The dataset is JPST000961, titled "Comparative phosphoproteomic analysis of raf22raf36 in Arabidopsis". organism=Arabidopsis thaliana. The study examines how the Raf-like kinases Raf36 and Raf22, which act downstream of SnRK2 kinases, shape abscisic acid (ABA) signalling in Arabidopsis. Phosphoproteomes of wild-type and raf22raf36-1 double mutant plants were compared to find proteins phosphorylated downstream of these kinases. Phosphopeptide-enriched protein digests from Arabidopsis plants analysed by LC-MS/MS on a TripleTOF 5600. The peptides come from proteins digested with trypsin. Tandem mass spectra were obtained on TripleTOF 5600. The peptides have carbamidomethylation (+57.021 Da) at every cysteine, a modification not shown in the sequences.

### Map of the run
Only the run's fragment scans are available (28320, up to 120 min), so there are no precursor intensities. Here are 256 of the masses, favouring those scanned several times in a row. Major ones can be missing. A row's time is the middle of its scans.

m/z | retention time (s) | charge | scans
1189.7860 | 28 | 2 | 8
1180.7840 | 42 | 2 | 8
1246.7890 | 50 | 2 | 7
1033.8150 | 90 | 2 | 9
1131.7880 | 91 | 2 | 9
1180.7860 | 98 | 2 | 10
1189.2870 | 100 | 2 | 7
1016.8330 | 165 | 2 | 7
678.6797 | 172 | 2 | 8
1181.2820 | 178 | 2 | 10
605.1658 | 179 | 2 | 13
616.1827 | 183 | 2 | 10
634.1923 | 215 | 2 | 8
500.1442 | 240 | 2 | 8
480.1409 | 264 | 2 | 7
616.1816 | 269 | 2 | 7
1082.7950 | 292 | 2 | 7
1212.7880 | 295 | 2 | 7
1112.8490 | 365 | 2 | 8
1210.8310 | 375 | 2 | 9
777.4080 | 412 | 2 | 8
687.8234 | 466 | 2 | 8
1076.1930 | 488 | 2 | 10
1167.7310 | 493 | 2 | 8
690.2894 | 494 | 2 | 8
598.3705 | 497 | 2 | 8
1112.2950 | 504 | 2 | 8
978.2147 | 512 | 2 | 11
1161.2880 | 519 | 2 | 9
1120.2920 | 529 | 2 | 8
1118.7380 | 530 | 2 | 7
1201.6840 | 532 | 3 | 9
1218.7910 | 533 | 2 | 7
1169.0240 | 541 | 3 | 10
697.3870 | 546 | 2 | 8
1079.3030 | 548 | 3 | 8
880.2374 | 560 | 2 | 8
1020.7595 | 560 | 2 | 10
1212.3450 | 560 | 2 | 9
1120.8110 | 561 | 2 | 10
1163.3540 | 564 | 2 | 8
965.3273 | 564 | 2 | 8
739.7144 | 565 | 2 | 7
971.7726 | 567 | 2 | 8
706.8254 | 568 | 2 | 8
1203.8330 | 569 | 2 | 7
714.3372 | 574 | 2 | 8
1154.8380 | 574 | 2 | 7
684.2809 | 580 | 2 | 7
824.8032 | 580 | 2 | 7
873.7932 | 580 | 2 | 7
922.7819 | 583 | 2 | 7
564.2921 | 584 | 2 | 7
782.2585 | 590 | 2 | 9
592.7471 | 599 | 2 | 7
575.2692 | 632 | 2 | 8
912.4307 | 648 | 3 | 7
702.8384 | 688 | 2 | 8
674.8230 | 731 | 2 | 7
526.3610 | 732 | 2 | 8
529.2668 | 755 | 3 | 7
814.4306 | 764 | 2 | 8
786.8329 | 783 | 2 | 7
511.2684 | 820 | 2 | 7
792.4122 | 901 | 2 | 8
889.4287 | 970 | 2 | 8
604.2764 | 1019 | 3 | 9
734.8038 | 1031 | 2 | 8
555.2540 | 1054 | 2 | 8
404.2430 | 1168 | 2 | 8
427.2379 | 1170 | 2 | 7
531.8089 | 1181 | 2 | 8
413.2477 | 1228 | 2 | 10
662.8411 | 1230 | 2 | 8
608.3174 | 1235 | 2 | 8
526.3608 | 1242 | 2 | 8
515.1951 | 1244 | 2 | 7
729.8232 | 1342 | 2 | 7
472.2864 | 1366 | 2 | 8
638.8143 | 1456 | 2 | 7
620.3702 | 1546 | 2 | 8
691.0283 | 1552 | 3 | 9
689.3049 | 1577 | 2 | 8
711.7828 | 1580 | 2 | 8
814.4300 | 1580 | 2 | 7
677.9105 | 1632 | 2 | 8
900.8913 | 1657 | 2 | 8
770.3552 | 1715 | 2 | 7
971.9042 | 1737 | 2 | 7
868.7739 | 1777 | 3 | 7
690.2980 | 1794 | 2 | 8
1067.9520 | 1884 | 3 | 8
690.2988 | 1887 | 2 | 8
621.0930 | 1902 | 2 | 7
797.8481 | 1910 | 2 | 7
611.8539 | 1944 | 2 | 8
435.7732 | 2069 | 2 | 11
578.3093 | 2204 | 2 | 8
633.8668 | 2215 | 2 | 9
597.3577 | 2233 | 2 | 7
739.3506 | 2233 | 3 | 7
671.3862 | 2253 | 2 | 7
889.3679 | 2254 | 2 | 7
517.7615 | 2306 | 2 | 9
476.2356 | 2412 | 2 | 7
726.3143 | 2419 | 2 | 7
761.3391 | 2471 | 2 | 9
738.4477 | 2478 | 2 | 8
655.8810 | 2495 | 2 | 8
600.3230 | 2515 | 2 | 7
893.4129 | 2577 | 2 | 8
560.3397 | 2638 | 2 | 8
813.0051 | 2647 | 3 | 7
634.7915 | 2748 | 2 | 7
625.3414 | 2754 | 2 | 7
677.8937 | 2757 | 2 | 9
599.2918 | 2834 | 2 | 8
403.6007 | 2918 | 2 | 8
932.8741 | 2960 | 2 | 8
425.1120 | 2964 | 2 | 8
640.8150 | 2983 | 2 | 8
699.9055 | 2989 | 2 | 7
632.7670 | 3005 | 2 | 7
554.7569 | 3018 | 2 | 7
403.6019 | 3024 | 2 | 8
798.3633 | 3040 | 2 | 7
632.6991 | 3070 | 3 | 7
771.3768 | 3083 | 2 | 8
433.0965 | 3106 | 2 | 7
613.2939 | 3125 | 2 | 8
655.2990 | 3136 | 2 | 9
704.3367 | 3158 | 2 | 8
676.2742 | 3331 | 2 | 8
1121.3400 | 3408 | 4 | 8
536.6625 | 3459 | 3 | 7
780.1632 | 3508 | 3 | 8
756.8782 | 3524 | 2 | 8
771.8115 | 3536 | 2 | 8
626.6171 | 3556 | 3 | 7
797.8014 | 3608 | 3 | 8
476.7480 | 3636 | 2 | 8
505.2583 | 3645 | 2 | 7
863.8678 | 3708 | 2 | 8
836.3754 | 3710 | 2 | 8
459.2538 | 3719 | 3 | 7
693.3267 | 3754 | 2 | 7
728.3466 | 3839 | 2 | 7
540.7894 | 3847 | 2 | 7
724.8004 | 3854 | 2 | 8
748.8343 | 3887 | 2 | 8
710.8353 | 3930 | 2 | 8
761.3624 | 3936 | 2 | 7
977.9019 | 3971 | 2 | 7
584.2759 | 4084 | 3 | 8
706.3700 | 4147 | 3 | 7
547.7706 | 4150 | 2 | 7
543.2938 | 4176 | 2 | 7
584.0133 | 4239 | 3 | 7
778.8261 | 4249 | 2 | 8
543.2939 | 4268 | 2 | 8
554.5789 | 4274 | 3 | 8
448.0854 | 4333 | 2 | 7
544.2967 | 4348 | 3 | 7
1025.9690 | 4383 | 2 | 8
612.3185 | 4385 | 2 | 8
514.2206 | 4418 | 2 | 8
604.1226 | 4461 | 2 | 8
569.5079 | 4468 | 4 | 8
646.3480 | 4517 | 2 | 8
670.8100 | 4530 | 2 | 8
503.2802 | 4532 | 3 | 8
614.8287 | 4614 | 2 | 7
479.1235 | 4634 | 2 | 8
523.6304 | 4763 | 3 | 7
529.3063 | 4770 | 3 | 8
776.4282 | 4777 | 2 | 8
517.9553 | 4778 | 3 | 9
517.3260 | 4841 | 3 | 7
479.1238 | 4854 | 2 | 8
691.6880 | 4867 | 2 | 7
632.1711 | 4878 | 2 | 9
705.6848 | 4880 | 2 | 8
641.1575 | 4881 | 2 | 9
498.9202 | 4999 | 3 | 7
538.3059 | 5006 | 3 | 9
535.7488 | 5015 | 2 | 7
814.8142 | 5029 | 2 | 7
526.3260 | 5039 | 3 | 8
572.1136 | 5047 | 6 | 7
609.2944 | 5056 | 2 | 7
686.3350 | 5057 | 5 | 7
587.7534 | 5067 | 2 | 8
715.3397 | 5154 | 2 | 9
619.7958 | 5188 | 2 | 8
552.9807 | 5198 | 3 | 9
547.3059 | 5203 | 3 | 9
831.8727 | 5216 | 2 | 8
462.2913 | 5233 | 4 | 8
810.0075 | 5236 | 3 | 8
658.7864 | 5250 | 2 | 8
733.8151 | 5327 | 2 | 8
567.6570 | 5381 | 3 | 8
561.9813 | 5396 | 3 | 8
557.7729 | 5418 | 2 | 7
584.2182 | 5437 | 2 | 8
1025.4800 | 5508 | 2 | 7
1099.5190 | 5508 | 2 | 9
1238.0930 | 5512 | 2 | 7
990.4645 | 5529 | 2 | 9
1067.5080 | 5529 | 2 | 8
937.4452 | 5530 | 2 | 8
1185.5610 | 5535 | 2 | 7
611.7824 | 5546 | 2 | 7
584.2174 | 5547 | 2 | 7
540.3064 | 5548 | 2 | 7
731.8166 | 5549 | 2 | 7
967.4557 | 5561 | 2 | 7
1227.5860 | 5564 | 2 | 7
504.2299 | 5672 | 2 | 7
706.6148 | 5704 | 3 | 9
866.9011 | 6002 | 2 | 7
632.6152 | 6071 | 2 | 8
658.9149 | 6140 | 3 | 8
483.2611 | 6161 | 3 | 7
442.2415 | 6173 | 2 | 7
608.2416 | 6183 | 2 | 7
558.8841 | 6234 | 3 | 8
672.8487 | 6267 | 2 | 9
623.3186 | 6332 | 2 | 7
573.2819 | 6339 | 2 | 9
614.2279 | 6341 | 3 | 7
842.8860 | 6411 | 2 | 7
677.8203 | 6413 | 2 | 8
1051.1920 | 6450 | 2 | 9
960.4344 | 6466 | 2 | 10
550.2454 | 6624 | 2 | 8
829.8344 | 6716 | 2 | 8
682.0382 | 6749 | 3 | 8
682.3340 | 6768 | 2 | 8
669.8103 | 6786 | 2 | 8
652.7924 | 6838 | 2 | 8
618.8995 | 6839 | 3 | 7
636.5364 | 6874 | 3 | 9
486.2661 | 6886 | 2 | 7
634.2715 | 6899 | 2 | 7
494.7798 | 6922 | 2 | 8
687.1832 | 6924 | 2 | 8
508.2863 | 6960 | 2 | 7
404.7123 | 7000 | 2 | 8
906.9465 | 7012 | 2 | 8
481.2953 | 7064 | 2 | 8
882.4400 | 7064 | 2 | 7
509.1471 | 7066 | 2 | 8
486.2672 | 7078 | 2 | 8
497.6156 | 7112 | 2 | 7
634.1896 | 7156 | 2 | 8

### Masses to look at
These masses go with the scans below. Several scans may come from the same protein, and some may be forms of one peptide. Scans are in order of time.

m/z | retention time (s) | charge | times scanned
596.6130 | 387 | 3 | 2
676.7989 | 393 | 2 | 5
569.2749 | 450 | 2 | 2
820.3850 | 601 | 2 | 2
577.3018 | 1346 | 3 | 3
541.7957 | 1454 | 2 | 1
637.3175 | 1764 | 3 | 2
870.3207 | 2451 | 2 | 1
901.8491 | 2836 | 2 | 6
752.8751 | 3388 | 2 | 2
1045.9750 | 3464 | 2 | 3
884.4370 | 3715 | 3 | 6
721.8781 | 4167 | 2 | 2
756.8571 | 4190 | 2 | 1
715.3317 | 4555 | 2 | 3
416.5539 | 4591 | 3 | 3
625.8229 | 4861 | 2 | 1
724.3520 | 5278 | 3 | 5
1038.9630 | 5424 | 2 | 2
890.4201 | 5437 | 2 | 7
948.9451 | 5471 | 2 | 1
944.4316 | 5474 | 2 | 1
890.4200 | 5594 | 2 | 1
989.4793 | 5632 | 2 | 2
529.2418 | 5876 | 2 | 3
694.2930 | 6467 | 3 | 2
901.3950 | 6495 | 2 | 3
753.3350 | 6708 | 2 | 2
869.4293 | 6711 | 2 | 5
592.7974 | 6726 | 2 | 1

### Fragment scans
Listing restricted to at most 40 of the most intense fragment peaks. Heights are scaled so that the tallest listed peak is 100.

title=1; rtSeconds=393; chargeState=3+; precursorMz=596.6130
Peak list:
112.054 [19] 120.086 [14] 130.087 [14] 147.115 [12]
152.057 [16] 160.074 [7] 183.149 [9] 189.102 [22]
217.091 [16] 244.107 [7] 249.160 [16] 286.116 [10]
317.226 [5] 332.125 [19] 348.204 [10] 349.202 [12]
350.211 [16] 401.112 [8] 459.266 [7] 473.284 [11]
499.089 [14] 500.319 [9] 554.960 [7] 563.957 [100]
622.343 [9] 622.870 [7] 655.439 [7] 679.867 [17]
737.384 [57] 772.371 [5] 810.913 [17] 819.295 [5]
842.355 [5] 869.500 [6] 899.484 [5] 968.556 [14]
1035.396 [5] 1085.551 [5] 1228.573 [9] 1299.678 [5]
Interpreted peaks: {"563.957": "parent-H3PO4^3+", "737.384": "y13^2+", "332.125": "b3-H3PO4", "810.913": "y14^2+", "679.867": "y12^2+", "130.087": "y1-NH3", "147.115": "y1", "473.284": "int. STRK", "500.319": "y9^2+", "622.343": "y11^2+", "655.439": "y6", "772.371": "b14-H3PO4^2+", "1035.396": "b9-H3PO4"}
Match: S(+79.97)FDDEDSTRKPIAVK
Confidence: 99%

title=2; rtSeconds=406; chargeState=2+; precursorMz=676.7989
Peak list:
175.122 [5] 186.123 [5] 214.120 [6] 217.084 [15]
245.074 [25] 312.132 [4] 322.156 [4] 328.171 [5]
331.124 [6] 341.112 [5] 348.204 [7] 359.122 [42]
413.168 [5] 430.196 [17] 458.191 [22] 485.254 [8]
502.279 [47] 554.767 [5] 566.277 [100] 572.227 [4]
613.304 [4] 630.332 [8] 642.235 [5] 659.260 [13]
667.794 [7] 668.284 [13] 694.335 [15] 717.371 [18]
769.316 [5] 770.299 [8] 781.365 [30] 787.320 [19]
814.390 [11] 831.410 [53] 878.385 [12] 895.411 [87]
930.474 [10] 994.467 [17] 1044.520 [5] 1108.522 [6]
Interpreted peaks: {"566.277": "y4", "895.411": "y7", "831.410": "y7-CH4SO", "502.279": "y4-CH4SO", "359.122": "b3", "781.365": "y6", "245.074": "b2", "458.191": "b4", "787.320": "b7", "717.371": "y6-CH4SO", "430.196": "a4", "994.467": "y8", "694.335": "y5", "217.084": "a2", "659.260": "b6", "668.284": "parent-NH3^2+", "878.385": "y7-NH3", "770.299": "b7-NH3", "667.794": "parent-H2O^2+", "331.124": "a3", "1108.522": "y9", "214.120": "int. NV", "769.316": "b7-H2O", "341.112": "b3-H2O", "554.767": "y9^2+", "1044.520": "y9-CH4SO", "175.122": "y1", "186.123": "int. NV-CO", "642.235": "b6-NH3", "572.227": "b5", "322.156": "y2"}
Match: DENVNSQPFM(+15.99)R
Confidence: 99%

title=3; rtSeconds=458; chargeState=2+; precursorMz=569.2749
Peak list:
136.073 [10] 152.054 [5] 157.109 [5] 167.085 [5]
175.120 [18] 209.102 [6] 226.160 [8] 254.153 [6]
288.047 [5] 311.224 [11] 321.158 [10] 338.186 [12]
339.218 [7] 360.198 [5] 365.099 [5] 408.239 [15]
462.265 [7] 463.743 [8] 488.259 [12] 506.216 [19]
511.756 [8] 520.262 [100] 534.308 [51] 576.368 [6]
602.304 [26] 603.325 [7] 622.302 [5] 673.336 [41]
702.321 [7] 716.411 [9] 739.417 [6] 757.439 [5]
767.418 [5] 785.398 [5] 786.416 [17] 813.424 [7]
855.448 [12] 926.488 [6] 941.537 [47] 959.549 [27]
Interpreted peaks: {"673.336": "y6", "602.304": "y5", "175.120": "y1", "786.416": "y7", "488.259": "y4", "855.448": "y8-H3PO4", "463.743": "y9-H3PO4^2+", "254.153": "b3-H3PO4", "926.488": "y9-H3PO4", "360.198": "y3", "157.109": "y1-H2O"}
Match: LAS(+79.97)LANQNAR
Confidence: 99%

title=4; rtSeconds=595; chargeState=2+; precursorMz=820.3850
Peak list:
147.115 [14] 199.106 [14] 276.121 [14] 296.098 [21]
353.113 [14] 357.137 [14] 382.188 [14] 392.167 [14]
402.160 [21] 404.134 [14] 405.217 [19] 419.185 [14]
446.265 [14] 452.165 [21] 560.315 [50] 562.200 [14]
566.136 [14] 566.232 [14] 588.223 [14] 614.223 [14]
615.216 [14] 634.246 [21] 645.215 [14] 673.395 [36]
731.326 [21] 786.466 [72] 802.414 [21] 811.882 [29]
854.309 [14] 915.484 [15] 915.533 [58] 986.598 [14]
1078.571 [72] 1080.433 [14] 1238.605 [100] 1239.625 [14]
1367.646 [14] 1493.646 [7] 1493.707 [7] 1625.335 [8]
Interpreted peaks: {"1238.605": "y10", "1078.571": "y9", "786.466": "y7", "560.315": "y5", "673.395": "y6", "811.882": "parent-NH3^2+", "402.160": "b4", "147.115": "y1", "446.265": "y4", "562.200": "b5", "566.232": "int. CYEL", "854.309": "b7", "1367.646": "y11", "1493.646": "b13"}
Match: TGNECYELLNDLAK
Confidence: 99%

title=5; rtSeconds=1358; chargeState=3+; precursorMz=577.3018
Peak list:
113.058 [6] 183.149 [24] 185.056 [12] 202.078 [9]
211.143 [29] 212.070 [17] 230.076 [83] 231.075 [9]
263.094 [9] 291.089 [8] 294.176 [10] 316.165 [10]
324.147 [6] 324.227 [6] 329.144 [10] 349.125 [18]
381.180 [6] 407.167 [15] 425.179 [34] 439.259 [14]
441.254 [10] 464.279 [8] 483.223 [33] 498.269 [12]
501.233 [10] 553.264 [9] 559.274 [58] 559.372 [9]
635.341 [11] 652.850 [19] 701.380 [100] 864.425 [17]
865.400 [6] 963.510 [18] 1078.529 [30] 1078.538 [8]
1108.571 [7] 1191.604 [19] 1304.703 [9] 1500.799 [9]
Interpreted peaks: {"701.380": "y12^2+", "230.076": "b2", "1078.529": "y9", "211.143": "int. PL", "183.149": "int. PL-CO", "1191.604": "y10", "652.850": "y11^2+", "963.510": "y8", "212.070": "b2-H2O", "864.425": "y7", "498.269": "y4", "635.341": "y5", "441.254": "y3", "329.144": "b3", "294.176": "y2", "1500.799": "y13", "202.078": "a2", "1304.703": "y11", "1078.538": "b10-NH3", "324.227": "int. PLI"}
Match: DNVPLIDVTQHGFFK
Confidence: 99%

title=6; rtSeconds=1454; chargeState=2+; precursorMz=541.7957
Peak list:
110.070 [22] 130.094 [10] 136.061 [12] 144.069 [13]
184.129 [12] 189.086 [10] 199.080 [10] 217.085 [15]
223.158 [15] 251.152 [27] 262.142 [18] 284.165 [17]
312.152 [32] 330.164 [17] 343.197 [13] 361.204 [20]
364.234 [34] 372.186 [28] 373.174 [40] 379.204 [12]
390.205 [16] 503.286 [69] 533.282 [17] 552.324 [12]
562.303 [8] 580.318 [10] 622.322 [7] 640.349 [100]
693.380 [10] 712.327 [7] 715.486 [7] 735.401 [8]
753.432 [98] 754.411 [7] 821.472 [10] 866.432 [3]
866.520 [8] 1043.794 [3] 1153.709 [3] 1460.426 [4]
Interpreted peaks: {"640.349": "y5", "753.432": "y6", "503.286": "y4", "373.174": "y3-NH3", "312.152": "b3-H2O", "372.186": "y3-H2O", "251.152": "int. LH", "110.070": "imm(H)", "262.142": "y2", "330.164": "b3", "533.282": "parent-NH3^2+", "390.205": "y3", "217.085": "b2", "223.158": "int. LH-CO", "552.324": "a5", "189.086": "a2", "580.318": "b5", "821.472": "b7", "866.520": "y7", "562.303": "b5-H2O"}
Match: DTILHIQDK
Confidence: 99%

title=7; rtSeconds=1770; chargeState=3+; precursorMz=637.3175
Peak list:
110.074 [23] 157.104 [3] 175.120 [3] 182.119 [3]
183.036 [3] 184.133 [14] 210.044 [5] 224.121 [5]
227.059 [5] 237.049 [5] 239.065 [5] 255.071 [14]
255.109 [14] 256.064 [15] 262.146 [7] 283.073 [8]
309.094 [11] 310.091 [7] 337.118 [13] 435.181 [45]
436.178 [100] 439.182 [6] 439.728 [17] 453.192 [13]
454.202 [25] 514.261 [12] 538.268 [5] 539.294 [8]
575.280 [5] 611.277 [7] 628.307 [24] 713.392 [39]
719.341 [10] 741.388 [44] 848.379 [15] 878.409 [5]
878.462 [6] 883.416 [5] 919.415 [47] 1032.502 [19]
Interpreted peaks: {"919.415": "y9", "741.388": "b6", "713.392": "a6", "628.307": "b5", "110.074": "imm(H)", "1032.502": "y10", "439.728": "b7^2+", "848.379": "y8", "255.109": "b2-NH3", "514.261": "b4", "719.341": "y7", "611.277": "b5-NH3", "262.146": "y2", "878.462": "b7", "575.280": "y5", "175.120": "y1"}
Match: DRLENIHIAESGPSESR
Confidence: 99%

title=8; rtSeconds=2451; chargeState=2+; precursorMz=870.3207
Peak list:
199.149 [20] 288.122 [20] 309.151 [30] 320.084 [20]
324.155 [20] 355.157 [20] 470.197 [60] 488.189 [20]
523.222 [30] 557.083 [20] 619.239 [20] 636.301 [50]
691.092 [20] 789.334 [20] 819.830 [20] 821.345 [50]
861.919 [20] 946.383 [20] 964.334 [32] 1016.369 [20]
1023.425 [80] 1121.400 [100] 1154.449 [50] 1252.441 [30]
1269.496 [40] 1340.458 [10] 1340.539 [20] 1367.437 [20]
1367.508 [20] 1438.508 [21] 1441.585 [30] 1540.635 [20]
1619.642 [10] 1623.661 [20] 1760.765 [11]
Interpreted peaks: {"1121.400": "y9", "1023.425": "y9-H3PO4", "1154.449": "y10-H3PO4", "1269.496": "y11-H3PO4", "1252.441": "y10", "1441.585": "y13-H3PO4", "1438.508": "y12", "355.157": "b4-H2O", "619.239": "b6", "1016.369": "y8-H2O", "1340.539": "y12-H3PO4"}
Match: EATADMSEEFS(+79.97)EGEK
Confidence: 90%

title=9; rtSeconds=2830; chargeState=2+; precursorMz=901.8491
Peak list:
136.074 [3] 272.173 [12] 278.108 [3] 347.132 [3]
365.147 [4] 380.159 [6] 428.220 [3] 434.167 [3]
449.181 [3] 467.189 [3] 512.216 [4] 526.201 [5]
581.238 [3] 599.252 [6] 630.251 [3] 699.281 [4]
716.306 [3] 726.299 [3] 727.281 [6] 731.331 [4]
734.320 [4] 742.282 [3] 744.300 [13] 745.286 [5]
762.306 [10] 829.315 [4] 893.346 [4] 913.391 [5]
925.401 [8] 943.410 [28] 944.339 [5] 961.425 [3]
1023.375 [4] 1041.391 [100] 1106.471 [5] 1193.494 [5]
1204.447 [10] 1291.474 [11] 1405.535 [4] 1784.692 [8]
Interpreted peaks: {"1041.391": "y9", "943.410": "y9-H3PO4", "744.300": "b6-H2O", "272.173": "y2", "1291.474": "y11", "1204.447": "y10", "762.306": "b6", "380.159": "b3-H2O", "599.252": "b5", "745.286": "b6-NH3", "944.339": "y8", "526.201": "y4", "1106.471": "y10-H3PO4", "1193.494": "y11-H3PO4", "829.315": "y7", "365.147": "int. SYN", "893.346": "parent-NH3^2+", "512.216": "b4", "731.331": "y7-H3PO4", "734.320": "a6", "1023.375": "y9-H2O", "1405.535": "y12", "136.074": "imm(Y)", "428.220": "y4-H3PO4", "581.238": "b5-H2O", "742.282": "y6"}
Match: FSYNSYPDSTDSS(+79.97)PR
Confidence: 80%
Also possible: FSYNSYPDSTDS(+79.97)SPR (prob. 15%)

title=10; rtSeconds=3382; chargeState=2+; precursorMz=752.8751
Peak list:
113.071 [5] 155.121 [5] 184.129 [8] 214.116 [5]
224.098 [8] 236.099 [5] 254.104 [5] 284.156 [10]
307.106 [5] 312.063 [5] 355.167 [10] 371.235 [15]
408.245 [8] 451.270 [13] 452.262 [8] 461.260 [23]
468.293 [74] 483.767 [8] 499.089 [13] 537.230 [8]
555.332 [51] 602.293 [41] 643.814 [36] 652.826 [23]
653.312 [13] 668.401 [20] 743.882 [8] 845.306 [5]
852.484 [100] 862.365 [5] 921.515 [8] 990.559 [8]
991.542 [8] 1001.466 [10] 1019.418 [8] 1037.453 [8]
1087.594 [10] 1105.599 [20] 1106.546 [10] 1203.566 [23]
Interpreted peaks: {"852.484": "y8", "468.293": "y4", "555.332": "y5", "602.293": "y11^2+", "643.814": "y12-H2O^2+", "1203.566": "y11", "461.260": "y9-H3PO4^2+", "652.826": "y12^2+", "1105.599": "y11-H3PO4", "668.401": "y6", "371.235": "y3", "451.270": "y4-NH3", "284.156": "b3-H2O", "1001.466": "y9-H2O", "1106.546": "y10", "743.882": "parent-H2O^2+", "921.515": "y9-H3PO4", "1037.453": "b10"}
Match: ISTPSS(+79.97)PSLSPPVR
Confidence: 99%

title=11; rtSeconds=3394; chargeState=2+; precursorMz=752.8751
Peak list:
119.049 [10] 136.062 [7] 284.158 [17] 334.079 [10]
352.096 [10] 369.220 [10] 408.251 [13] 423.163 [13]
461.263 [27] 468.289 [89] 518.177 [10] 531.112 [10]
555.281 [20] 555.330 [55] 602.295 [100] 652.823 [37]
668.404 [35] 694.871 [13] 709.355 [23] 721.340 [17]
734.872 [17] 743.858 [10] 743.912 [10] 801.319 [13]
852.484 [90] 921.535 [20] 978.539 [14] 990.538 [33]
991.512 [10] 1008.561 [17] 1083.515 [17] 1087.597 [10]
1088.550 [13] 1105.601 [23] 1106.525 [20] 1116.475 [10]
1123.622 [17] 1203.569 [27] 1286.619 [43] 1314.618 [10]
The same precursor as scan 10 and at about the same time. The peaks in common include scan 10's y4, y5, y6, y8, y10, y11, y11^2+ and y12^2+.
Interpreted peaks: {"602.295": "y11^2+", "852.484": "y8", "468.289": "y4", "555.330": "y5", "1286.619": "y12-H2O", "652.823": "y12^2+", "668.404": "y6", "461.263": "y9-H3PO4^2+", "1203.569": "y11", "1105.601": "y11-H3PO4", "555.281": "b6-H3PO4", "1106.525": "y10", "284.158": "b3-H2O", "1008.561": "y10-H3PO4", "743.858": "parent-H2O^2+", "369.220": "y7-H2O^2+"}
Match: ISTPSS(+79.97)PSLSPPVR
Confidence: 95%
Also possible: ISTPS(+79.97)SPSLSPPVR (prob. 5%)

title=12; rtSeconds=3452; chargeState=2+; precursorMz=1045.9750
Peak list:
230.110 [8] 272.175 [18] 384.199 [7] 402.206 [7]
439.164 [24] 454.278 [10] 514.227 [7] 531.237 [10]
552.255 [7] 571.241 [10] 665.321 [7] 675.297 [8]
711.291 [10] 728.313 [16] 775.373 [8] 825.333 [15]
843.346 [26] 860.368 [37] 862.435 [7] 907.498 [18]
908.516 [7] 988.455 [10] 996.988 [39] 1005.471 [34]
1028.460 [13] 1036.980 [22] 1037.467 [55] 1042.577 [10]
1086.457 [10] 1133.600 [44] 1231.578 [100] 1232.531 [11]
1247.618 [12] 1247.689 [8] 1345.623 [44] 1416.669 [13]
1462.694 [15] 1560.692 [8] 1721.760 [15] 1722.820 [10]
Interpreted peaks: {"1231.578": "y10", "1037.467": "parent-NH3^2+", "1345.623": "y11", "1133.600": "y10-H3PO4", "996.988": "parent-H3PO4^2+", "860.368": "b9", "1005.471": "y8", "843.346": "b9-NH3", "439.164": "y3", "1036.980": "parent-H2O^2+", "272.175": "y2", "907.498": "y8-H3PO4", "728.313": "b8-H2O", "1416.669": "y12", "1247.618": "y11-H3PO4", "988.455": "y8-NH3", "1086.457": "b11", "454.278": "y4-H3PO4", "531.237": "b5", "571.241": "b6-NH3", "1560.692": "y14", "775.373": "y6-H2O", "230.110": "b2", "675.297": "b7", "402.206": "b4", "552.255": "y4"}
Match: QTTAEGSANPEPDQILS(+79.97)PR
Confidence: 99%

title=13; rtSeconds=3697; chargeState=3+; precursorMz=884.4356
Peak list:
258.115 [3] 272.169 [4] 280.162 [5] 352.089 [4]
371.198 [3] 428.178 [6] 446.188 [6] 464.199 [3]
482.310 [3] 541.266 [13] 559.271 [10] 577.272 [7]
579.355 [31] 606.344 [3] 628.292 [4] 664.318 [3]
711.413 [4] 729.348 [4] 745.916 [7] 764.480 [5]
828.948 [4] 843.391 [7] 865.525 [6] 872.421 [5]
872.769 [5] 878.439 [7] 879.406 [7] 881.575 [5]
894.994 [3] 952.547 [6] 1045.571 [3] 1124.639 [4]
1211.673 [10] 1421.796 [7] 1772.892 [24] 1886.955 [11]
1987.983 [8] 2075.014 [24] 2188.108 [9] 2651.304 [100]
Interpreted peaks: {"2651.304": "parent", "579.355": "y5", "2075.014": "y20", "1772.892": "y17", "1886.955": "y18", "559.271": "b6-H2O", "1211.673": "y12", "2188.108": "y21", "1987.983": "y19", "745.916": "y15-H3PO4^2+", "577.272": "b6", "879.406": "b9", "878.439": "parent-H2O^3+", "1421.796": "y14", "865.525": "y8", "446.188": "b5-H2O", "952.547": "y9", "764.480": "y7", "1124.639": "y11", "352.089": "int. PSS(+79.97)", "272.169": "y2", "711.413": "y14^2+", "464.199": "b5", "606.344": "y12^2+", "1045.571": "y21-H3PO4^2+", "482.310": "y4", "664.318": "b7", "894.994": "y18-H3PO4^2+"}
Match: TSSSTISTNPSS(+79.97)PISTASTGKPPLPR
Confidence: 95%

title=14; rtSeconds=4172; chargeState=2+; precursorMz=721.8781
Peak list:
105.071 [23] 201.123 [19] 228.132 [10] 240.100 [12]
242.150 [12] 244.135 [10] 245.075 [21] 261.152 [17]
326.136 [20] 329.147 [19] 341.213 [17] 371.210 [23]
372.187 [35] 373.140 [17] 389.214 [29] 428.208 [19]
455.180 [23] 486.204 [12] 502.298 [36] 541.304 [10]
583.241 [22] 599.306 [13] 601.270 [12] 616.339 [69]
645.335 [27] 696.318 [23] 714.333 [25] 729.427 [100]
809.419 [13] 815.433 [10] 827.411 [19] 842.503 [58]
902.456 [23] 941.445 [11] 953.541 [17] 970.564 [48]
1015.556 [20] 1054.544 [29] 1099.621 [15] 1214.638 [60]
Interpreted peaks: {"729.427": "y6", "616.339": "y5", "1214.638": "y10", "842.503": "y7", "970.564": "y8", "502.298": "y4", "372.187": "y3-NH3", "389.214": "y3", "1054.544": "b9", "714.333": "b6", "696.318": "b6-H2O", "455.180": "b4-H2O", "583.241": "b5-H2O", "245.075": "int. DE", "326.136": "b3-H2O", "201.123": "a2", "827.411": "b7", "953.541": "y8-NH3", "261.152": "y2", "1099.621": "y9", "599.306": "y5-NH3", "809.419": "b7-H2O", "242.150": "int. QI", "941.445": "b8", "228.132": "int. LN", "541.304": "y9-H2O^2+"}
Match: EVDEQILNIQNK
Confidence: 99%

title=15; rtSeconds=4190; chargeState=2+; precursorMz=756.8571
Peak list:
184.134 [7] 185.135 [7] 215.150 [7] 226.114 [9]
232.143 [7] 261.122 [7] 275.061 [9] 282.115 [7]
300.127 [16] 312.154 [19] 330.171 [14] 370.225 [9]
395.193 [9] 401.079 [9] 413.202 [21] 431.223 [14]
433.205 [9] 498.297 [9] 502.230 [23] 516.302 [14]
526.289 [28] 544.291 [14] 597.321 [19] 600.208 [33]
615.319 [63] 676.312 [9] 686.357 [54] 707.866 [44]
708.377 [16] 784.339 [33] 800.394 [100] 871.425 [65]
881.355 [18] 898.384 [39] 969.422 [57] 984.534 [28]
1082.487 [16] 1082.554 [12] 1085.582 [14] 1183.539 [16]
Interpreted peaks: {"800.394": "y8-H3PO4", "871.425": "y9-H3PO4", "615.319": "y6-H3PO4", "969.422": "y9", "686.357": "y7-H3PO4", "707.866": "parent-H3PO4^2+", "898.384": "y8", "784.339": "y7", "600.208": "y5", "984.534": "y10-H3PO4", "526.289": "b5-H2O", "502.230": "y5-H3PO4", "413.202": "b4-H2O", "312.154": "b3-H2O", "597.321": "b6-H2O", "881.355": "y8-NH3", "1082.487": "y10", "1183.539": "y11", "1085.582": "y11-H3PO4", "330.171": "b3", "431.223": "b4", "544.291": "b5", "232.143": "y2"}
Match: LSETLANALS(+79.97)SNGR
Confidence: 55%
Also possible: LSETLANALSS(+79.97)NGR (prob. 45%)

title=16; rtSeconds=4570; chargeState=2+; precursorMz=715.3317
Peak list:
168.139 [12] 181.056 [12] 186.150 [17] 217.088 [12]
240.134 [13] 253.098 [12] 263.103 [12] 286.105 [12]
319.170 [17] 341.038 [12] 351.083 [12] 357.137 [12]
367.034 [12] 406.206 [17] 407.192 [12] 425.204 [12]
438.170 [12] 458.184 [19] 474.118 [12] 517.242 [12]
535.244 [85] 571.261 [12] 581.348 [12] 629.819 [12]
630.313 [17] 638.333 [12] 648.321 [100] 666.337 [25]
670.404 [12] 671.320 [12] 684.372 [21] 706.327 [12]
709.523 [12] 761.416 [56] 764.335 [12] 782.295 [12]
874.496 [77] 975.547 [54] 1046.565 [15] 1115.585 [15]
Interpreted peaks: {"648.321": "y6", "535.244": "y5", "874.496": "y8", "761.416": "y7", "975.547": "y9", "666.337": "parent-H3PO4^2+", "458.184": "b5-H3PO4", "319.170": "y3", "406.206": "y4", "630.313": "y6-H2O", "1046.565": "y10", "1115.585": "y11-H3PO4", "286.105": "b3-H3PO4", "357.137": "b4-H3PO4", "517.242": "y5-H2O", "571.261": "b6-H3PO4", "706.327": "parent-H2O^2+", "764.335": "b7-H2O"}
Match: SES(+79.97)ATLLIESSGR
Confidence: 60%
Also possible: S(+79.97)ESATLLIESSGR (prob. 35%)

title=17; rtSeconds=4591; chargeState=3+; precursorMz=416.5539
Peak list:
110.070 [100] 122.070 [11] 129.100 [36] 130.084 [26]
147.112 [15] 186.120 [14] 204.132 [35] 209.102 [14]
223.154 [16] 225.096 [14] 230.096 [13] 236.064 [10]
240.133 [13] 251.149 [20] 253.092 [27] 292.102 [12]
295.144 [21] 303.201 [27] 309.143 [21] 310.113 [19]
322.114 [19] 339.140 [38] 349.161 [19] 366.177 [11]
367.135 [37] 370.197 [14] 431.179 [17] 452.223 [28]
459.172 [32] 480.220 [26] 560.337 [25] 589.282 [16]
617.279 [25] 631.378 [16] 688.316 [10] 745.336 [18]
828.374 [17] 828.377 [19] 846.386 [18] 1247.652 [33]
Interpreted peaks: {"110.070": "imm(H)", "339.140": "a4", "367.135": "b4", "129.100": "y1-H2O", "204.132": "y2", "1247.652": "parent", "452.223": "a5", "253.092": "int. DH", "303.201": "y3", "130.084": "y1-NH3", "480.220": "b5", "560.337": "y6", "617.279": "b6", "309.143": "b6^2+", "251.149": "int. HI", "310.113": "int. GDH", "846.386": "b9", "745.336": "b8", "828.374": "b9-H2O", "631.378": "y7", "589.282": "a6", "223.154": "int. HI-CO", "147.112": "y1", "209.102": "int. HA", "225.096": "int. DH-CO", "366.177": "int. DHI", "688.316": "b7"}
Match: GGDHIHAGTVVGK
Confidence: 99%

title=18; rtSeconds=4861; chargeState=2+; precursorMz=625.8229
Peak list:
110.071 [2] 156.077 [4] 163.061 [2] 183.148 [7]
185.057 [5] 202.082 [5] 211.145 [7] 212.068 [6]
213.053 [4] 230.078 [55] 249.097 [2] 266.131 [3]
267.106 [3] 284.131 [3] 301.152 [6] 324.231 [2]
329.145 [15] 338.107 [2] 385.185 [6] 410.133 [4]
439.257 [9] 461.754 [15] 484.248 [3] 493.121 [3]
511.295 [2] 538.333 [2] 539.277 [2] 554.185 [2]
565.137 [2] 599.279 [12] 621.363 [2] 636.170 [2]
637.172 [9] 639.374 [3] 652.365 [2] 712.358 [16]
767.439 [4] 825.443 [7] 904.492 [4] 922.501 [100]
Against scan 5, this peptide measures about 479.25 Da lighter. The peaks in common include that scan's b2 and b3. Shifted by that mass, divided by the ion's charge: that scan's y8 to 484.248 (y4 here), y9 to 599.279 (y5 here), y10 to 712.358 (y6 here), y11 to 825.443 (y7 here), y12^2+ to 461.754 (y8^2+ here).
Interpreted peaks: {"922.501": "y8", "230.078": "b2", "712.358": "y6", "329.145": "b3", "461.754": "y8^2+", "599.279": "y5", "439.257": "int. PLID", "211.145": "int. PL", "825.443": "y7", "183.148": "int. PL-CO", "385.185": "y3", "212.068": "b2-H2O", "301.152": "a3", "202.082": "a2", "156.077": "y1", "213.053": "b2-NH3", "904.492": "y8-H2O", "284.131": "y2", "484.248": "y4", "267.106": "y2-NH3", "639.374": "int. PLIDVT", "511.295": "y9^2+", "539.277": "b5", "652.365": "b6", "110.071": "imm(H)"}
Match: DNVPLIDVTQH
Confidence: 99%

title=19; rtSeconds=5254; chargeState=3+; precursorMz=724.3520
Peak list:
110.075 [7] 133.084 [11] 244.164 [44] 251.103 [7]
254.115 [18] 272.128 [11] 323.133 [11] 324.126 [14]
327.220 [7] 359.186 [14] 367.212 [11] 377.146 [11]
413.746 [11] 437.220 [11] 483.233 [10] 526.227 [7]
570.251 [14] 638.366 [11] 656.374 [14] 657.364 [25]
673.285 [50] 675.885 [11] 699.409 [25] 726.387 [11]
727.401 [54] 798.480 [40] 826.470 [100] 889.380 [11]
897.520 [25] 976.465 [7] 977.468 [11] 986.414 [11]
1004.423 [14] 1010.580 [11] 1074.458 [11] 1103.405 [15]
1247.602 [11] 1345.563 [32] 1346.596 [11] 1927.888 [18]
Interpreted peaks: {"826.470": "b8", "727.401": "b7", "673.285": "y12^2+", "244.164": "y2", "798.480": "a8", "1345.563": "y12", "657.364": "y6", "1927.888": "b18", "359.186": "y3", "656.374": "b6", "413.746": "b8^2+", "638.366": "b6-H2O", "726.387": "y7-H3PO4", "1010.580": "b10", "1074.458": "y9", "1247.602": "y12-H3PO4", "251.103": "int. SY", "327.220": "b3", "976.465": "y9-H3PO4"}
Match: GRLELSAVPSSYSS(+79.97)GQLDPK
Confidence: 45%
Also possible: GRLELSAVPSSY(+79.97)SSGQLDPK (prob. 25%); GRLELSAVPSSYS(+79.97)SGQLDPK (prob. 25%)

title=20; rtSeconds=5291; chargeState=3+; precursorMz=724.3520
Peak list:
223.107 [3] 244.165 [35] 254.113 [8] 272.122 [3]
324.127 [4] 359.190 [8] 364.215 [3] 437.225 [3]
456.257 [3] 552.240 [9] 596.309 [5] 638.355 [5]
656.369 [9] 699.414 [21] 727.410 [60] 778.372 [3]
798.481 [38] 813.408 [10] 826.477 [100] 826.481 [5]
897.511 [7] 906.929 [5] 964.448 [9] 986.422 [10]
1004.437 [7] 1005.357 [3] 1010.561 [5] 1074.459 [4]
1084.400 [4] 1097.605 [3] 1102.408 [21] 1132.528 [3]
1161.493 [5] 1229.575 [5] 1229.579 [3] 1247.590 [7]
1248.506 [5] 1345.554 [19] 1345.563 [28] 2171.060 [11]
Interpreted peaks: {"826.477": "b8", "727.410": "b7", "798.481": "a8", "244.165": "y2", "1345.563": "y12", "699.414": "a7", "813.408": "y8-H3PO4", "964.448": "b18^2+", "656.369": "b6", "254.113": "int. PSS-H2O", "359.190": "y3", "1247.590": "y12-H3PO4", "1004.437": "b19-NH3^2+", "638.355": "b6-H2O", "1248.506": "y11", "906.929": "b17^2+", "1161.493": "y10", "1010.561": "b10", "1074.459": "y9", "364.215": "b7^2+", "456.257": "b4", "272.122": "int. PSS", "1097.605": "b11"}
Match: GRLELSAVPSSYSS(+79.97)GQLDPK
Confidence: 50%
Also possible: GRLELSAVPSSYS(+79.97)SGQLDPK (prob. 40%); GRLELSAVPSSY(+79.97)SSGQLDPK (prob. 10%)

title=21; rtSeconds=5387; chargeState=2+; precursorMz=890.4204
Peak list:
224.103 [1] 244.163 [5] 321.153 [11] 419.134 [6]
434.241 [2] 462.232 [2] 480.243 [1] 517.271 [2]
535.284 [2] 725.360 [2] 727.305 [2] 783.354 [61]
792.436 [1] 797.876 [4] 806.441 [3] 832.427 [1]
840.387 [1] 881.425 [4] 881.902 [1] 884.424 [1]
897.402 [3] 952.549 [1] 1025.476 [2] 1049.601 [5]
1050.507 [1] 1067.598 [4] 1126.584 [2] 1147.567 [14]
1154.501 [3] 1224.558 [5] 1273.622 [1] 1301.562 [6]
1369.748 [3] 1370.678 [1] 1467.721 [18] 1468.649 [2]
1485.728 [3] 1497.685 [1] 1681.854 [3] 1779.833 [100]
Interpreted peaks: {"1779.833": "parent", "783.354": "y15^2+", "1467.721": "y15-H3PO4", "1147.567": "y11", "419.134": "int. PPGS(+79.97)", "1049.601": "y11-H3PO4", "244.163": "y2", "881.425": "parent-H2O^2+", "727.305": "y7", "1468.649": "y14", "535.284": "b6-H3PO4", "1370.678": "y14-H3PO4", "881.902": "parent-NH3^2+", "840.387": "y8", "1050.507": "y10", "1273.622": "y13-H3PO4", "952.549": "y10-H3PO4"}
Match: LTPPGS(+79.97)PPILSASGT(+79.97)PK
Confidence: 65%
Also possible: LTPPGS(+79.97)PPILSAS(+79.97)GTPK (prob. 20%); LTPPGS(+79.97)PPILS(+79.97)ASGTPK (prob. 10%)
Probably co-isolated: EGPPVFEQPEMTYEK/2 at m/z 890.91, with b5 480.243, y7 897.402, y9 1154.501, y12 1497.685

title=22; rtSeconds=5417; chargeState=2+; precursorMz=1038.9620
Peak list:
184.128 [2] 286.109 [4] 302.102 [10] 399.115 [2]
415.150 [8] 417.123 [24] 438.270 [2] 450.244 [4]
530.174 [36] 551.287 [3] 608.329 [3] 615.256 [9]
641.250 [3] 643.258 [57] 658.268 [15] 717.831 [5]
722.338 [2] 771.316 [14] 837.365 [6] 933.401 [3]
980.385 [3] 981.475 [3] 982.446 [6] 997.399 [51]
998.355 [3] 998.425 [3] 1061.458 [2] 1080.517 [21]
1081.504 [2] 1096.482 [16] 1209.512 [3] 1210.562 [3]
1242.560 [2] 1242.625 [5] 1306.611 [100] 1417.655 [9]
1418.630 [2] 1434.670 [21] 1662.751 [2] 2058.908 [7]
Interpreted peaks: {"1306.611": "y12", "643.258": "b6", "997.399": "y9", "530.174": "b5", "417.123": "int. DGED", "1434.670": "y13", "1080.517": "b10", "1096.482": "y10", "771.316": "b7", "1417.655": "y13-NH3", "415.150": "b4", "837.365": "y8", "982.446": "y18^2+", "717.831": "y13^2+", "286.109": "b3", "450.244": "y4", "980.385": "y9-NH3", "551.287": "y5", "438.270": "int. QPLV", "722.338": "y7", "1662.751": "y15"}
Match: (+42.01)-ADGEDIQPLVCDNGTGM(+15.99)VK
Confidence: 99%

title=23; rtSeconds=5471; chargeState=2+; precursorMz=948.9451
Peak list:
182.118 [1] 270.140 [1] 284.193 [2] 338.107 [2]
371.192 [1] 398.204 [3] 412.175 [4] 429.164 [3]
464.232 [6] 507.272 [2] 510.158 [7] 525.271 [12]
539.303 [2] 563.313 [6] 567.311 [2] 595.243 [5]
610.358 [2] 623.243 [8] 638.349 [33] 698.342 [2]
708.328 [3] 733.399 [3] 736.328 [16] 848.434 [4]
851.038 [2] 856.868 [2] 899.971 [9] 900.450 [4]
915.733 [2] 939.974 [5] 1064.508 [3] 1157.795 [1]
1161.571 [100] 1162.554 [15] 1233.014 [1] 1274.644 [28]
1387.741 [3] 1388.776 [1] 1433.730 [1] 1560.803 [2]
Interpreted peaks: {"1161.571": "y11", "638.349": "b7-H3PO4", "1274.644": "y12", "736.328": "b7", "525.271": "b6-H3PO4", "899.971": "parent-H3PO4^2+", "623.243": "b6", "510.158": "b5", "563.313": "y5", "464.232": "y4", "595.243": "a6", "412.175": "b5-H3PO4", "848.434": "y8", "708.328": "a7", "733.399": "y7", "1387.741": "y13", "429.164": "int. PSED", "1064.508": "y10", "338.107": "b3"}
Match: VAS(+79.97)GDILPSEDAVVSTEK
Confidence: 99%

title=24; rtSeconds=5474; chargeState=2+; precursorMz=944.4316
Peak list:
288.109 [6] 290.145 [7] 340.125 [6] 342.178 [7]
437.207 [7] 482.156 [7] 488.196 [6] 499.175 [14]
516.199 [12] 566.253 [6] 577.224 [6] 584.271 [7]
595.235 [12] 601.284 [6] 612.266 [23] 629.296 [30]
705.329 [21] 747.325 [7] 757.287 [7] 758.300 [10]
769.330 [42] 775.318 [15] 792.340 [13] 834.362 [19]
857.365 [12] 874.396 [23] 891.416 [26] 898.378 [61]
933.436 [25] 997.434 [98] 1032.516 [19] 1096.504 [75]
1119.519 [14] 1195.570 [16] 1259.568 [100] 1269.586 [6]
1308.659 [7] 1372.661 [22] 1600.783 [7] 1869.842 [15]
Interpreted peaks: {"1259.568": "y10", "997.434": "y8", "1096.504": "y9", "898.378": "y7", "769.330": "y6", "629.296": "b6", "891.416": "b8", "933.436": "y8-CH4SO", "874.396": "b8-NH3", "612.266": "b6-NH3", "1372.661": "y11", "705.329": "y6-CH4SO", "1195.570": "y10-CH4SO", "775.318": "b7-NH3", "1119.519": "b10", "499.175": "b5-NH3", "792.340": "b7", "516.199": "b5", "290.145": "y2", "342.178": "int. NNL", "437.207": "y3", "1308.659": "y11-CH4SO"}
Match: SAENNLYVVEGM(+15.99)QFDR
Confidence: 99%

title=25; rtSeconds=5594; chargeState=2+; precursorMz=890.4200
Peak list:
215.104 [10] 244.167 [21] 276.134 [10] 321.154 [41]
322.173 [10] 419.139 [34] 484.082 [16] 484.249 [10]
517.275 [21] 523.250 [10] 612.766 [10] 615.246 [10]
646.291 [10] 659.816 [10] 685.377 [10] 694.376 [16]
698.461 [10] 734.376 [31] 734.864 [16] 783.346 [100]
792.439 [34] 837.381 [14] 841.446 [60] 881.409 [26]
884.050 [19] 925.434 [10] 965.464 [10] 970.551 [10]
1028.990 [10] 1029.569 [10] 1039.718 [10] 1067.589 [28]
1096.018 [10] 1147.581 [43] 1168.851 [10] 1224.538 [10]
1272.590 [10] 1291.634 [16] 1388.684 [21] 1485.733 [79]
Interpreted peaks: {"1485.733": "y15", "1147.581": "y11", "244.167": "y2", "1388.684": "y14", "734.864": "y15-NH3^2+", "1291.634": "y13"}
Match: LT(+79.97)PPGSPPILSASGT(+79.97)PK
Confidence: 45%
Also possible: LT(+79.97)PPGSPPILS(+79.97)ASGTPK (prob. 20%); LT(+79.97)PPGSPPILSAS(+79.97)GTPK (prob. 15%); other (prob. 20%)

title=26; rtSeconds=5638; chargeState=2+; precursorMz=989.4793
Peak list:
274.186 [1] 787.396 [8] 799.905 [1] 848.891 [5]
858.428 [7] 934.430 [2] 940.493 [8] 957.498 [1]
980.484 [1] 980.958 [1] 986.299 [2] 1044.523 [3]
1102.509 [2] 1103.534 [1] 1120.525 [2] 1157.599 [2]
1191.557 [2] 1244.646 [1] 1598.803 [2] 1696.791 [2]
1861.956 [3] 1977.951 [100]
Interpreted peaks: {"1977.951": "parent", "787.396": "y7", "940.493": "parent-H3PO4^2+", "858.428": "y8", "848.891": "y16^2+", "1044.523": "y10", "1157.599": "y11", "1598.803": "y16-H3PO4", "1102.509": "b11-H2O", "1120.525": "b11", "1191.557": "b12", "1696.791": "y16", "934.430": "b9", "1244.646": "y12", "274.186": "y2", "957.498": "y9", "980.484": "parent-H2O^2+", "799.905": "y16-H3PO4^2+", "980.958": "parent-NH3^2+"}
Match: PLAPS(+79.97)TSSLSVAPAESEVR
Confidence: 40%
Also possible: PLAPSTS(+79.97)SLSVAPAESEVR (prob. 30%); PLAPST(+79.97)SSLSVAPAESEVR (prob. 15%)

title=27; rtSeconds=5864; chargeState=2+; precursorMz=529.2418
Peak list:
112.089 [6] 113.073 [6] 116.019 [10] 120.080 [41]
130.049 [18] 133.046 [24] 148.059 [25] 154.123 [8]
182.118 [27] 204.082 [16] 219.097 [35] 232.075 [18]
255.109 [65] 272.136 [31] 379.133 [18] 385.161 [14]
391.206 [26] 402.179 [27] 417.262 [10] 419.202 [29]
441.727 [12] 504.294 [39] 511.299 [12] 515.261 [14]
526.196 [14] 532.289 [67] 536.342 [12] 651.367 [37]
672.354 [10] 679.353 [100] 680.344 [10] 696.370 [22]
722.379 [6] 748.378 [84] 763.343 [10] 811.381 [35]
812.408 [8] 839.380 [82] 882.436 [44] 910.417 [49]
Interpreted peaks: {"679.353": "b5", "839.380": "b6", "532.289": "b4", "255.109": "b2-NH3", "910.417": "b7", "120.080": "imm(F)", "504.294": "a4", "219.097": "y2", "272.136": "b2", "419.202": "b3", "402.179": "b3-NH3", "391.206": "a3", "148.059": "y1", "379.133": "y3", "130.049": "y1-H2O", "232.075": "int. CA", "515.261": "b4-NH3", "526.196": "y4", "417.262": "int. RFL"}
Match: DRFLFCAE
Confidence: 99%

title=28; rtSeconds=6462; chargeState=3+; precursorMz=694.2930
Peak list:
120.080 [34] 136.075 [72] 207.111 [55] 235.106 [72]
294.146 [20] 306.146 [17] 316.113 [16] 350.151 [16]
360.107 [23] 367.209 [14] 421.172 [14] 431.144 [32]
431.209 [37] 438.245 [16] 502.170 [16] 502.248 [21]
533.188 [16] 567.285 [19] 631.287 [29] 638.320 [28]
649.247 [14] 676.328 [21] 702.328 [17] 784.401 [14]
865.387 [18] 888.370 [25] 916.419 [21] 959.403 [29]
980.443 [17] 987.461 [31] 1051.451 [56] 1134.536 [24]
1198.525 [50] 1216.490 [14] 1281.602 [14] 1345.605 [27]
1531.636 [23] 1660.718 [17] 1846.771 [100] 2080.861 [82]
Interpreted peaks: {"1846.771": "y16", "2080.861": "parent", "136.075": "imm(Y)", "235.106": "b2", "1051.451": "y9", "207.111": "a2", "1198.525": "y10", "431.209": "y3", "120.080": "imm(F)", "431.144": "int. ADED", "987.461": "y9-CH4SO", "959.403": "y17^2+", "631.287": "y5", "1345.605": "y11", "888.370": "y15^2+", "360.107": "int. DED", "1531.636": "y13", "502.248": "y4", "916.419": "y8-CH4SO", "294.146": "y2", "865.387": "y7", "306.146": "b3", "702.328": "y6", "1660.718": "y14", "316.113": "int. ADE", "438.245": "y4-CH4SO", "1281.602": "y11-CH4SO", "367.209": "y3-CH4SO", "421.172": "b4", "1216.490": "b11"}
Match: YAADEDAFFADYAEAHM(+15.99)K
Confidence: 99%

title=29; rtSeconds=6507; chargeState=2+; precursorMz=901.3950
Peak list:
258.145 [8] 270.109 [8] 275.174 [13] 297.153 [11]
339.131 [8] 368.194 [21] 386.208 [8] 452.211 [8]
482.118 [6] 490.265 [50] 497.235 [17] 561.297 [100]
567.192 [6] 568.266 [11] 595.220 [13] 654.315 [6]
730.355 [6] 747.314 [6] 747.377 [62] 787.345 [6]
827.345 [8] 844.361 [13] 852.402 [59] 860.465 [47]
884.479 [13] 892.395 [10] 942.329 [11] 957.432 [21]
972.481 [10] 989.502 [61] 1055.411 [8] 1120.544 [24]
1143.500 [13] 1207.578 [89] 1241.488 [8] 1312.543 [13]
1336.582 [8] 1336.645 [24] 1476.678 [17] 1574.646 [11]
Interpreted peaks: {"561.297": "y5", "1207.578": "y10", "747.377": "y6", "989.502": "y8", "852.402": "parent-H3PO4^2+", "490.265": "y4", "860.465": "y7", "1336.645": "y11", "1120.544": "y9", "957.432": "b9-H3PO4", "368.194": "b4-H3PO4", "497.235": "b5-H3PO4", "1476.678": "y13-H3PO4", "844.361": "b8-H3PO4", "1143.500": "b10-H3PO4", "1312.543": "b11", "275.174": "y2", "595.220": "b5", "297.153": "b3-H3PO4", "942.329": "b8", "1574.646": "y13", "892.395": "parent-H2O^2+", "972.481": "y8-NH3", "258.145": "y2-NH3", "386.208": "y3-NH3", "1055.411": "b9", "1241.488": "b10", "730.355": "y6-NH3"}
Match: INS(+79.97)AESMELWASQQK
Confidence: 99%

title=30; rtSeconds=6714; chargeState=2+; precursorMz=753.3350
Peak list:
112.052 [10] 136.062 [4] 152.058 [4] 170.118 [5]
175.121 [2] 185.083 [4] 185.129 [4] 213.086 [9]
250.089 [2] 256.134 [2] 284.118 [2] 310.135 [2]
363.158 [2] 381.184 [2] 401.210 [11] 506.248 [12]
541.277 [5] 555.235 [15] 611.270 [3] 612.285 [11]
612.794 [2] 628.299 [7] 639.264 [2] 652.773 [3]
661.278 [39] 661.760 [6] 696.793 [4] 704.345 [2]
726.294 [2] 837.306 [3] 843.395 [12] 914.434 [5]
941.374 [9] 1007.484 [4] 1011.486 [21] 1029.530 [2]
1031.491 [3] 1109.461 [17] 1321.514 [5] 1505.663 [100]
Interpreted peaks: {"1505.663": "parent", "661.278": "y12^2+", "1011.486": "y10-H3PO4", "1109.461": "y10", "555.235": "y10^2+", "506.248": "y10-H3PO4^2+", "843.395": "y8-H3PO4", "401.210": "y3", "612.285": "y12-H3PO4^2+", "941.374": "y8", "213.086": "int. PD", "628.299": "y6-H3PO4", "541.277": "y5-H3PO4", "914.434": "y9-H3PO4", "185.129": "b2", "696.793": "y13^2+", "1007.484": "b11-H3PO4", "652.773": "y12-NH3^2+", "837.306": "y7-NH3", "704.345": "parent-H3PO4^2+", "726.294": "y6", "175.121": "y1"}
Match: LAPDPASQSAS(+79.97)PER
Confidence: 95%

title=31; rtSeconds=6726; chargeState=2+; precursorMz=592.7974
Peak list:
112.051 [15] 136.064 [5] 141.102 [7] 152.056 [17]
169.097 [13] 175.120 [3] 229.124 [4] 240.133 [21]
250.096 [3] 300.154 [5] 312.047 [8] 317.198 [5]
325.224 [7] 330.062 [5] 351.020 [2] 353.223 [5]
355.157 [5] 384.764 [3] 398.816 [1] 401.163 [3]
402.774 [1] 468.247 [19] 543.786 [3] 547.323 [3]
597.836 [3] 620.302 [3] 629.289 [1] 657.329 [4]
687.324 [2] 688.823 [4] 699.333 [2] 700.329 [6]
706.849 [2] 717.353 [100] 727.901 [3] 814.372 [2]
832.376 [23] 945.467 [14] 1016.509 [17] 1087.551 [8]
Interpreted peaks: {"717.353": "y7", "832.376": "y8", "240.133": "b3", "468.247": "b5", "1016.509": "y10", "945.467": "y9", "169.097": "b2", "1087.551": "y11", "141.102": "a2", "325.224": "a4", "700.329": "y7-NH3", "300.154": "int. ALD", "317.198": "y3", "353.223": "b4", "175.120": "y1", "620.302": "y6", "699.333": "y7-H2O", "814.372": "y8-H2O"}
Match: PAALDPSSEAAR
Confidence: 99%

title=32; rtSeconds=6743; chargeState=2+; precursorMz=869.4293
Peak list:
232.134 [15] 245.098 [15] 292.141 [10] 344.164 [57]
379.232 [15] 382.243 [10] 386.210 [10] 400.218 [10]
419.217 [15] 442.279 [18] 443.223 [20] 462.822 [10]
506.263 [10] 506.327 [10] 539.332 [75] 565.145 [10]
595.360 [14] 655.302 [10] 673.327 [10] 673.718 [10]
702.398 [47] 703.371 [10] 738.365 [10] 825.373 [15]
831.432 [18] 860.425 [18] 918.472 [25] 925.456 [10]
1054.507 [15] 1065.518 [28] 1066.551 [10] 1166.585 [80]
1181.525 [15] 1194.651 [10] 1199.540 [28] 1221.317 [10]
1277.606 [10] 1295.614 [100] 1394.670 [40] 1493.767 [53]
Interpreted peaks: nothing assigned
Match: not identified

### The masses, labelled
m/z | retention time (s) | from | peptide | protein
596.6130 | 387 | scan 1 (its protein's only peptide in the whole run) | S(+79.97)FDDEDSTRKPIAVK | SRF6 (rests on one peptide)
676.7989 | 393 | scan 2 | DENVNSQPFM(+15.99)R | rbcL (or a close relative)
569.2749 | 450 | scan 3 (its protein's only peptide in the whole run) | LAS(+79.97)LANQNAR | SCAR3 (rests on one peptide)
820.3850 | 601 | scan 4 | TGNECYELLNDLAK | ESM1
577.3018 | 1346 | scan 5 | DNVPLIDVTQHGFFK | RPL27AB (or a close relative)
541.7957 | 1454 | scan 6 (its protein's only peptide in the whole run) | DTILHIQDK | NMT2 (or a close relative) (rests on one peptide)
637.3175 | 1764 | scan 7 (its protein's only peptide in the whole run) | DRLENIHIAESGPSESR | F15D2.27 (rests on one peptide)
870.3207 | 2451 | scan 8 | EATADMSEEFS(+79.97)EGEK | SPS1
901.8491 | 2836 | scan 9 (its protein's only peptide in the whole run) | FSYNSYPDSTDSS(+79.97)PR (site uncertain) | hypothetical protein (A0A7G2FJQ5) (rests on one peptide)
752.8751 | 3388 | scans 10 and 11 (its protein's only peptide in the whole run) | ISTPSS(+79.97)PSLSPPVR | Ankyrin repeat protein (A0A1P8APD7) (rests on one peptide)
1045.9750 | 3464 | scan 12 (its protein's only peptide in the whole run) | QTTAEGSANPEPDQILS(+79.97)PR | PUP18 (rests on one peptide)
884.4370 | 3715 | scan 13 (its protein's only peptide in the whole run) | TSSSTISTNPSS(+79.97)PISTASTGKPPLPR | SR1IP1 (rests on one peptide)
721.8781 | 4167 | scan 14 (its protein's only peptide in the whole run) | EVDEQILNIQNK | TUBB5 (rests on one peptide)
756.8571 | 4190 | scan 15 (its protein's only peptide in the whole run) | LSETLANALS(+79.97)SNGR (site uncertain) | Low temperature viability protein (A0A5S9XJE9) (rests on one peptide)
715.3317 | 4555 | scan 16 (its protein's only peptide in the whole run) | SES(+79.97)ATLLIESSGR (site uncertain) | MED17 (rests on one peptide)
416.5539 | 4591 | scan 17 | GGDHIHAGTVVGK | rbcL
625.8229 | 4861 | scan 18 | DNVPLIDVTQH | RPL27AB (or a close relative)
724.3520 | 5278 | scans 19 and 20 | GRLELSAVPSSYSS(+79.97)GQLDPK (site uncertain) | glucose-6-phosphate 1-epimerase (A0A178UC08)
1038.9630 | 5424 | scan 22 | (+42.01)-ADGEDIQPLVCDNGTGM(+15.99)VK | ACT7 (or a close relative)
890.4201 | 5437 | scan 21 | LTPPGS(+79.97)PPILSASGT(+79.97)PK (site uncertain) | At4g15545
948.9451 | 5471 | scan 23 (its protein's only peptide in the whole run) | VAS(+79.97)GDILPSEDAVVSTEK | ORP1D (rests on one peptide)
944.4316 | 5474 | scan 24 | SAENNLYVVEGM(+15.99)QFDR | CPN60B1 (or a close relative)
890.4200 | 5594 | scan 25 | LT(+79.97)PPGSPPILSASGT(+79.97)PK (only a guess) | At4g15545, if the peptide is right
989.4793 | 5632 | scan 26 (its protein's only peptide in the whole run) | PLAPS(+79.97)TSSLSVAPAESEVR (site uncertain) | F15D2.27 (rests on one peptide)
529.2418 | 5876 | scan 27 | DRFLFCAE | rbcL (or a close relative)
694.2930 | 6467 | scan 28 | YAADEDAFFADYAEAHM(+15.99)K | APX1
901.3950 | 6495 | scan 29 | INS(+79.97)AESMELWASQQK | SPS1
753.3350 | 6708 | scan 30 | LAPDPASQSAS(+79.97)PER | non-specific serine/threonine protein kinase (A0A7G2EMW4)
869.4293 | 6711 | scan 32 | unknown | -
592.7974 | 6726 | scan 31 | PAALDPSSEAAR | PSRP2

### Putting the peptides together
- Scans 2, 17 and 27: 3 peptides of Ribulose bisphosphate carboxylase large chain (rbcL, O03042). These scans cover residues 203-213, 216-223 and 322-334 of its 479 residues. 2 of the peptides could also come from a close relative.
- Scans 5 and 18: 2 peptides of Large ribosomal subunit protein uL15y (RPL27AB, Q9LR33). These scans cover residues 93-107 of its 146 residues. Each could also come from a close relative.
- Scans 7 and 26: 2 peptides of Uncharacterized protein F15D2.27 (F15D2.27, Q9C7R5). These scans cover residues 269-287 and 304-320 of its 858 residues.
- Scans 8 and 29: 2 peptides of Sucrose-phosphate synthase 1 (SPS1, Q94BT0). These scans cover residues 115-129 and 150-164 of its 1043 residues.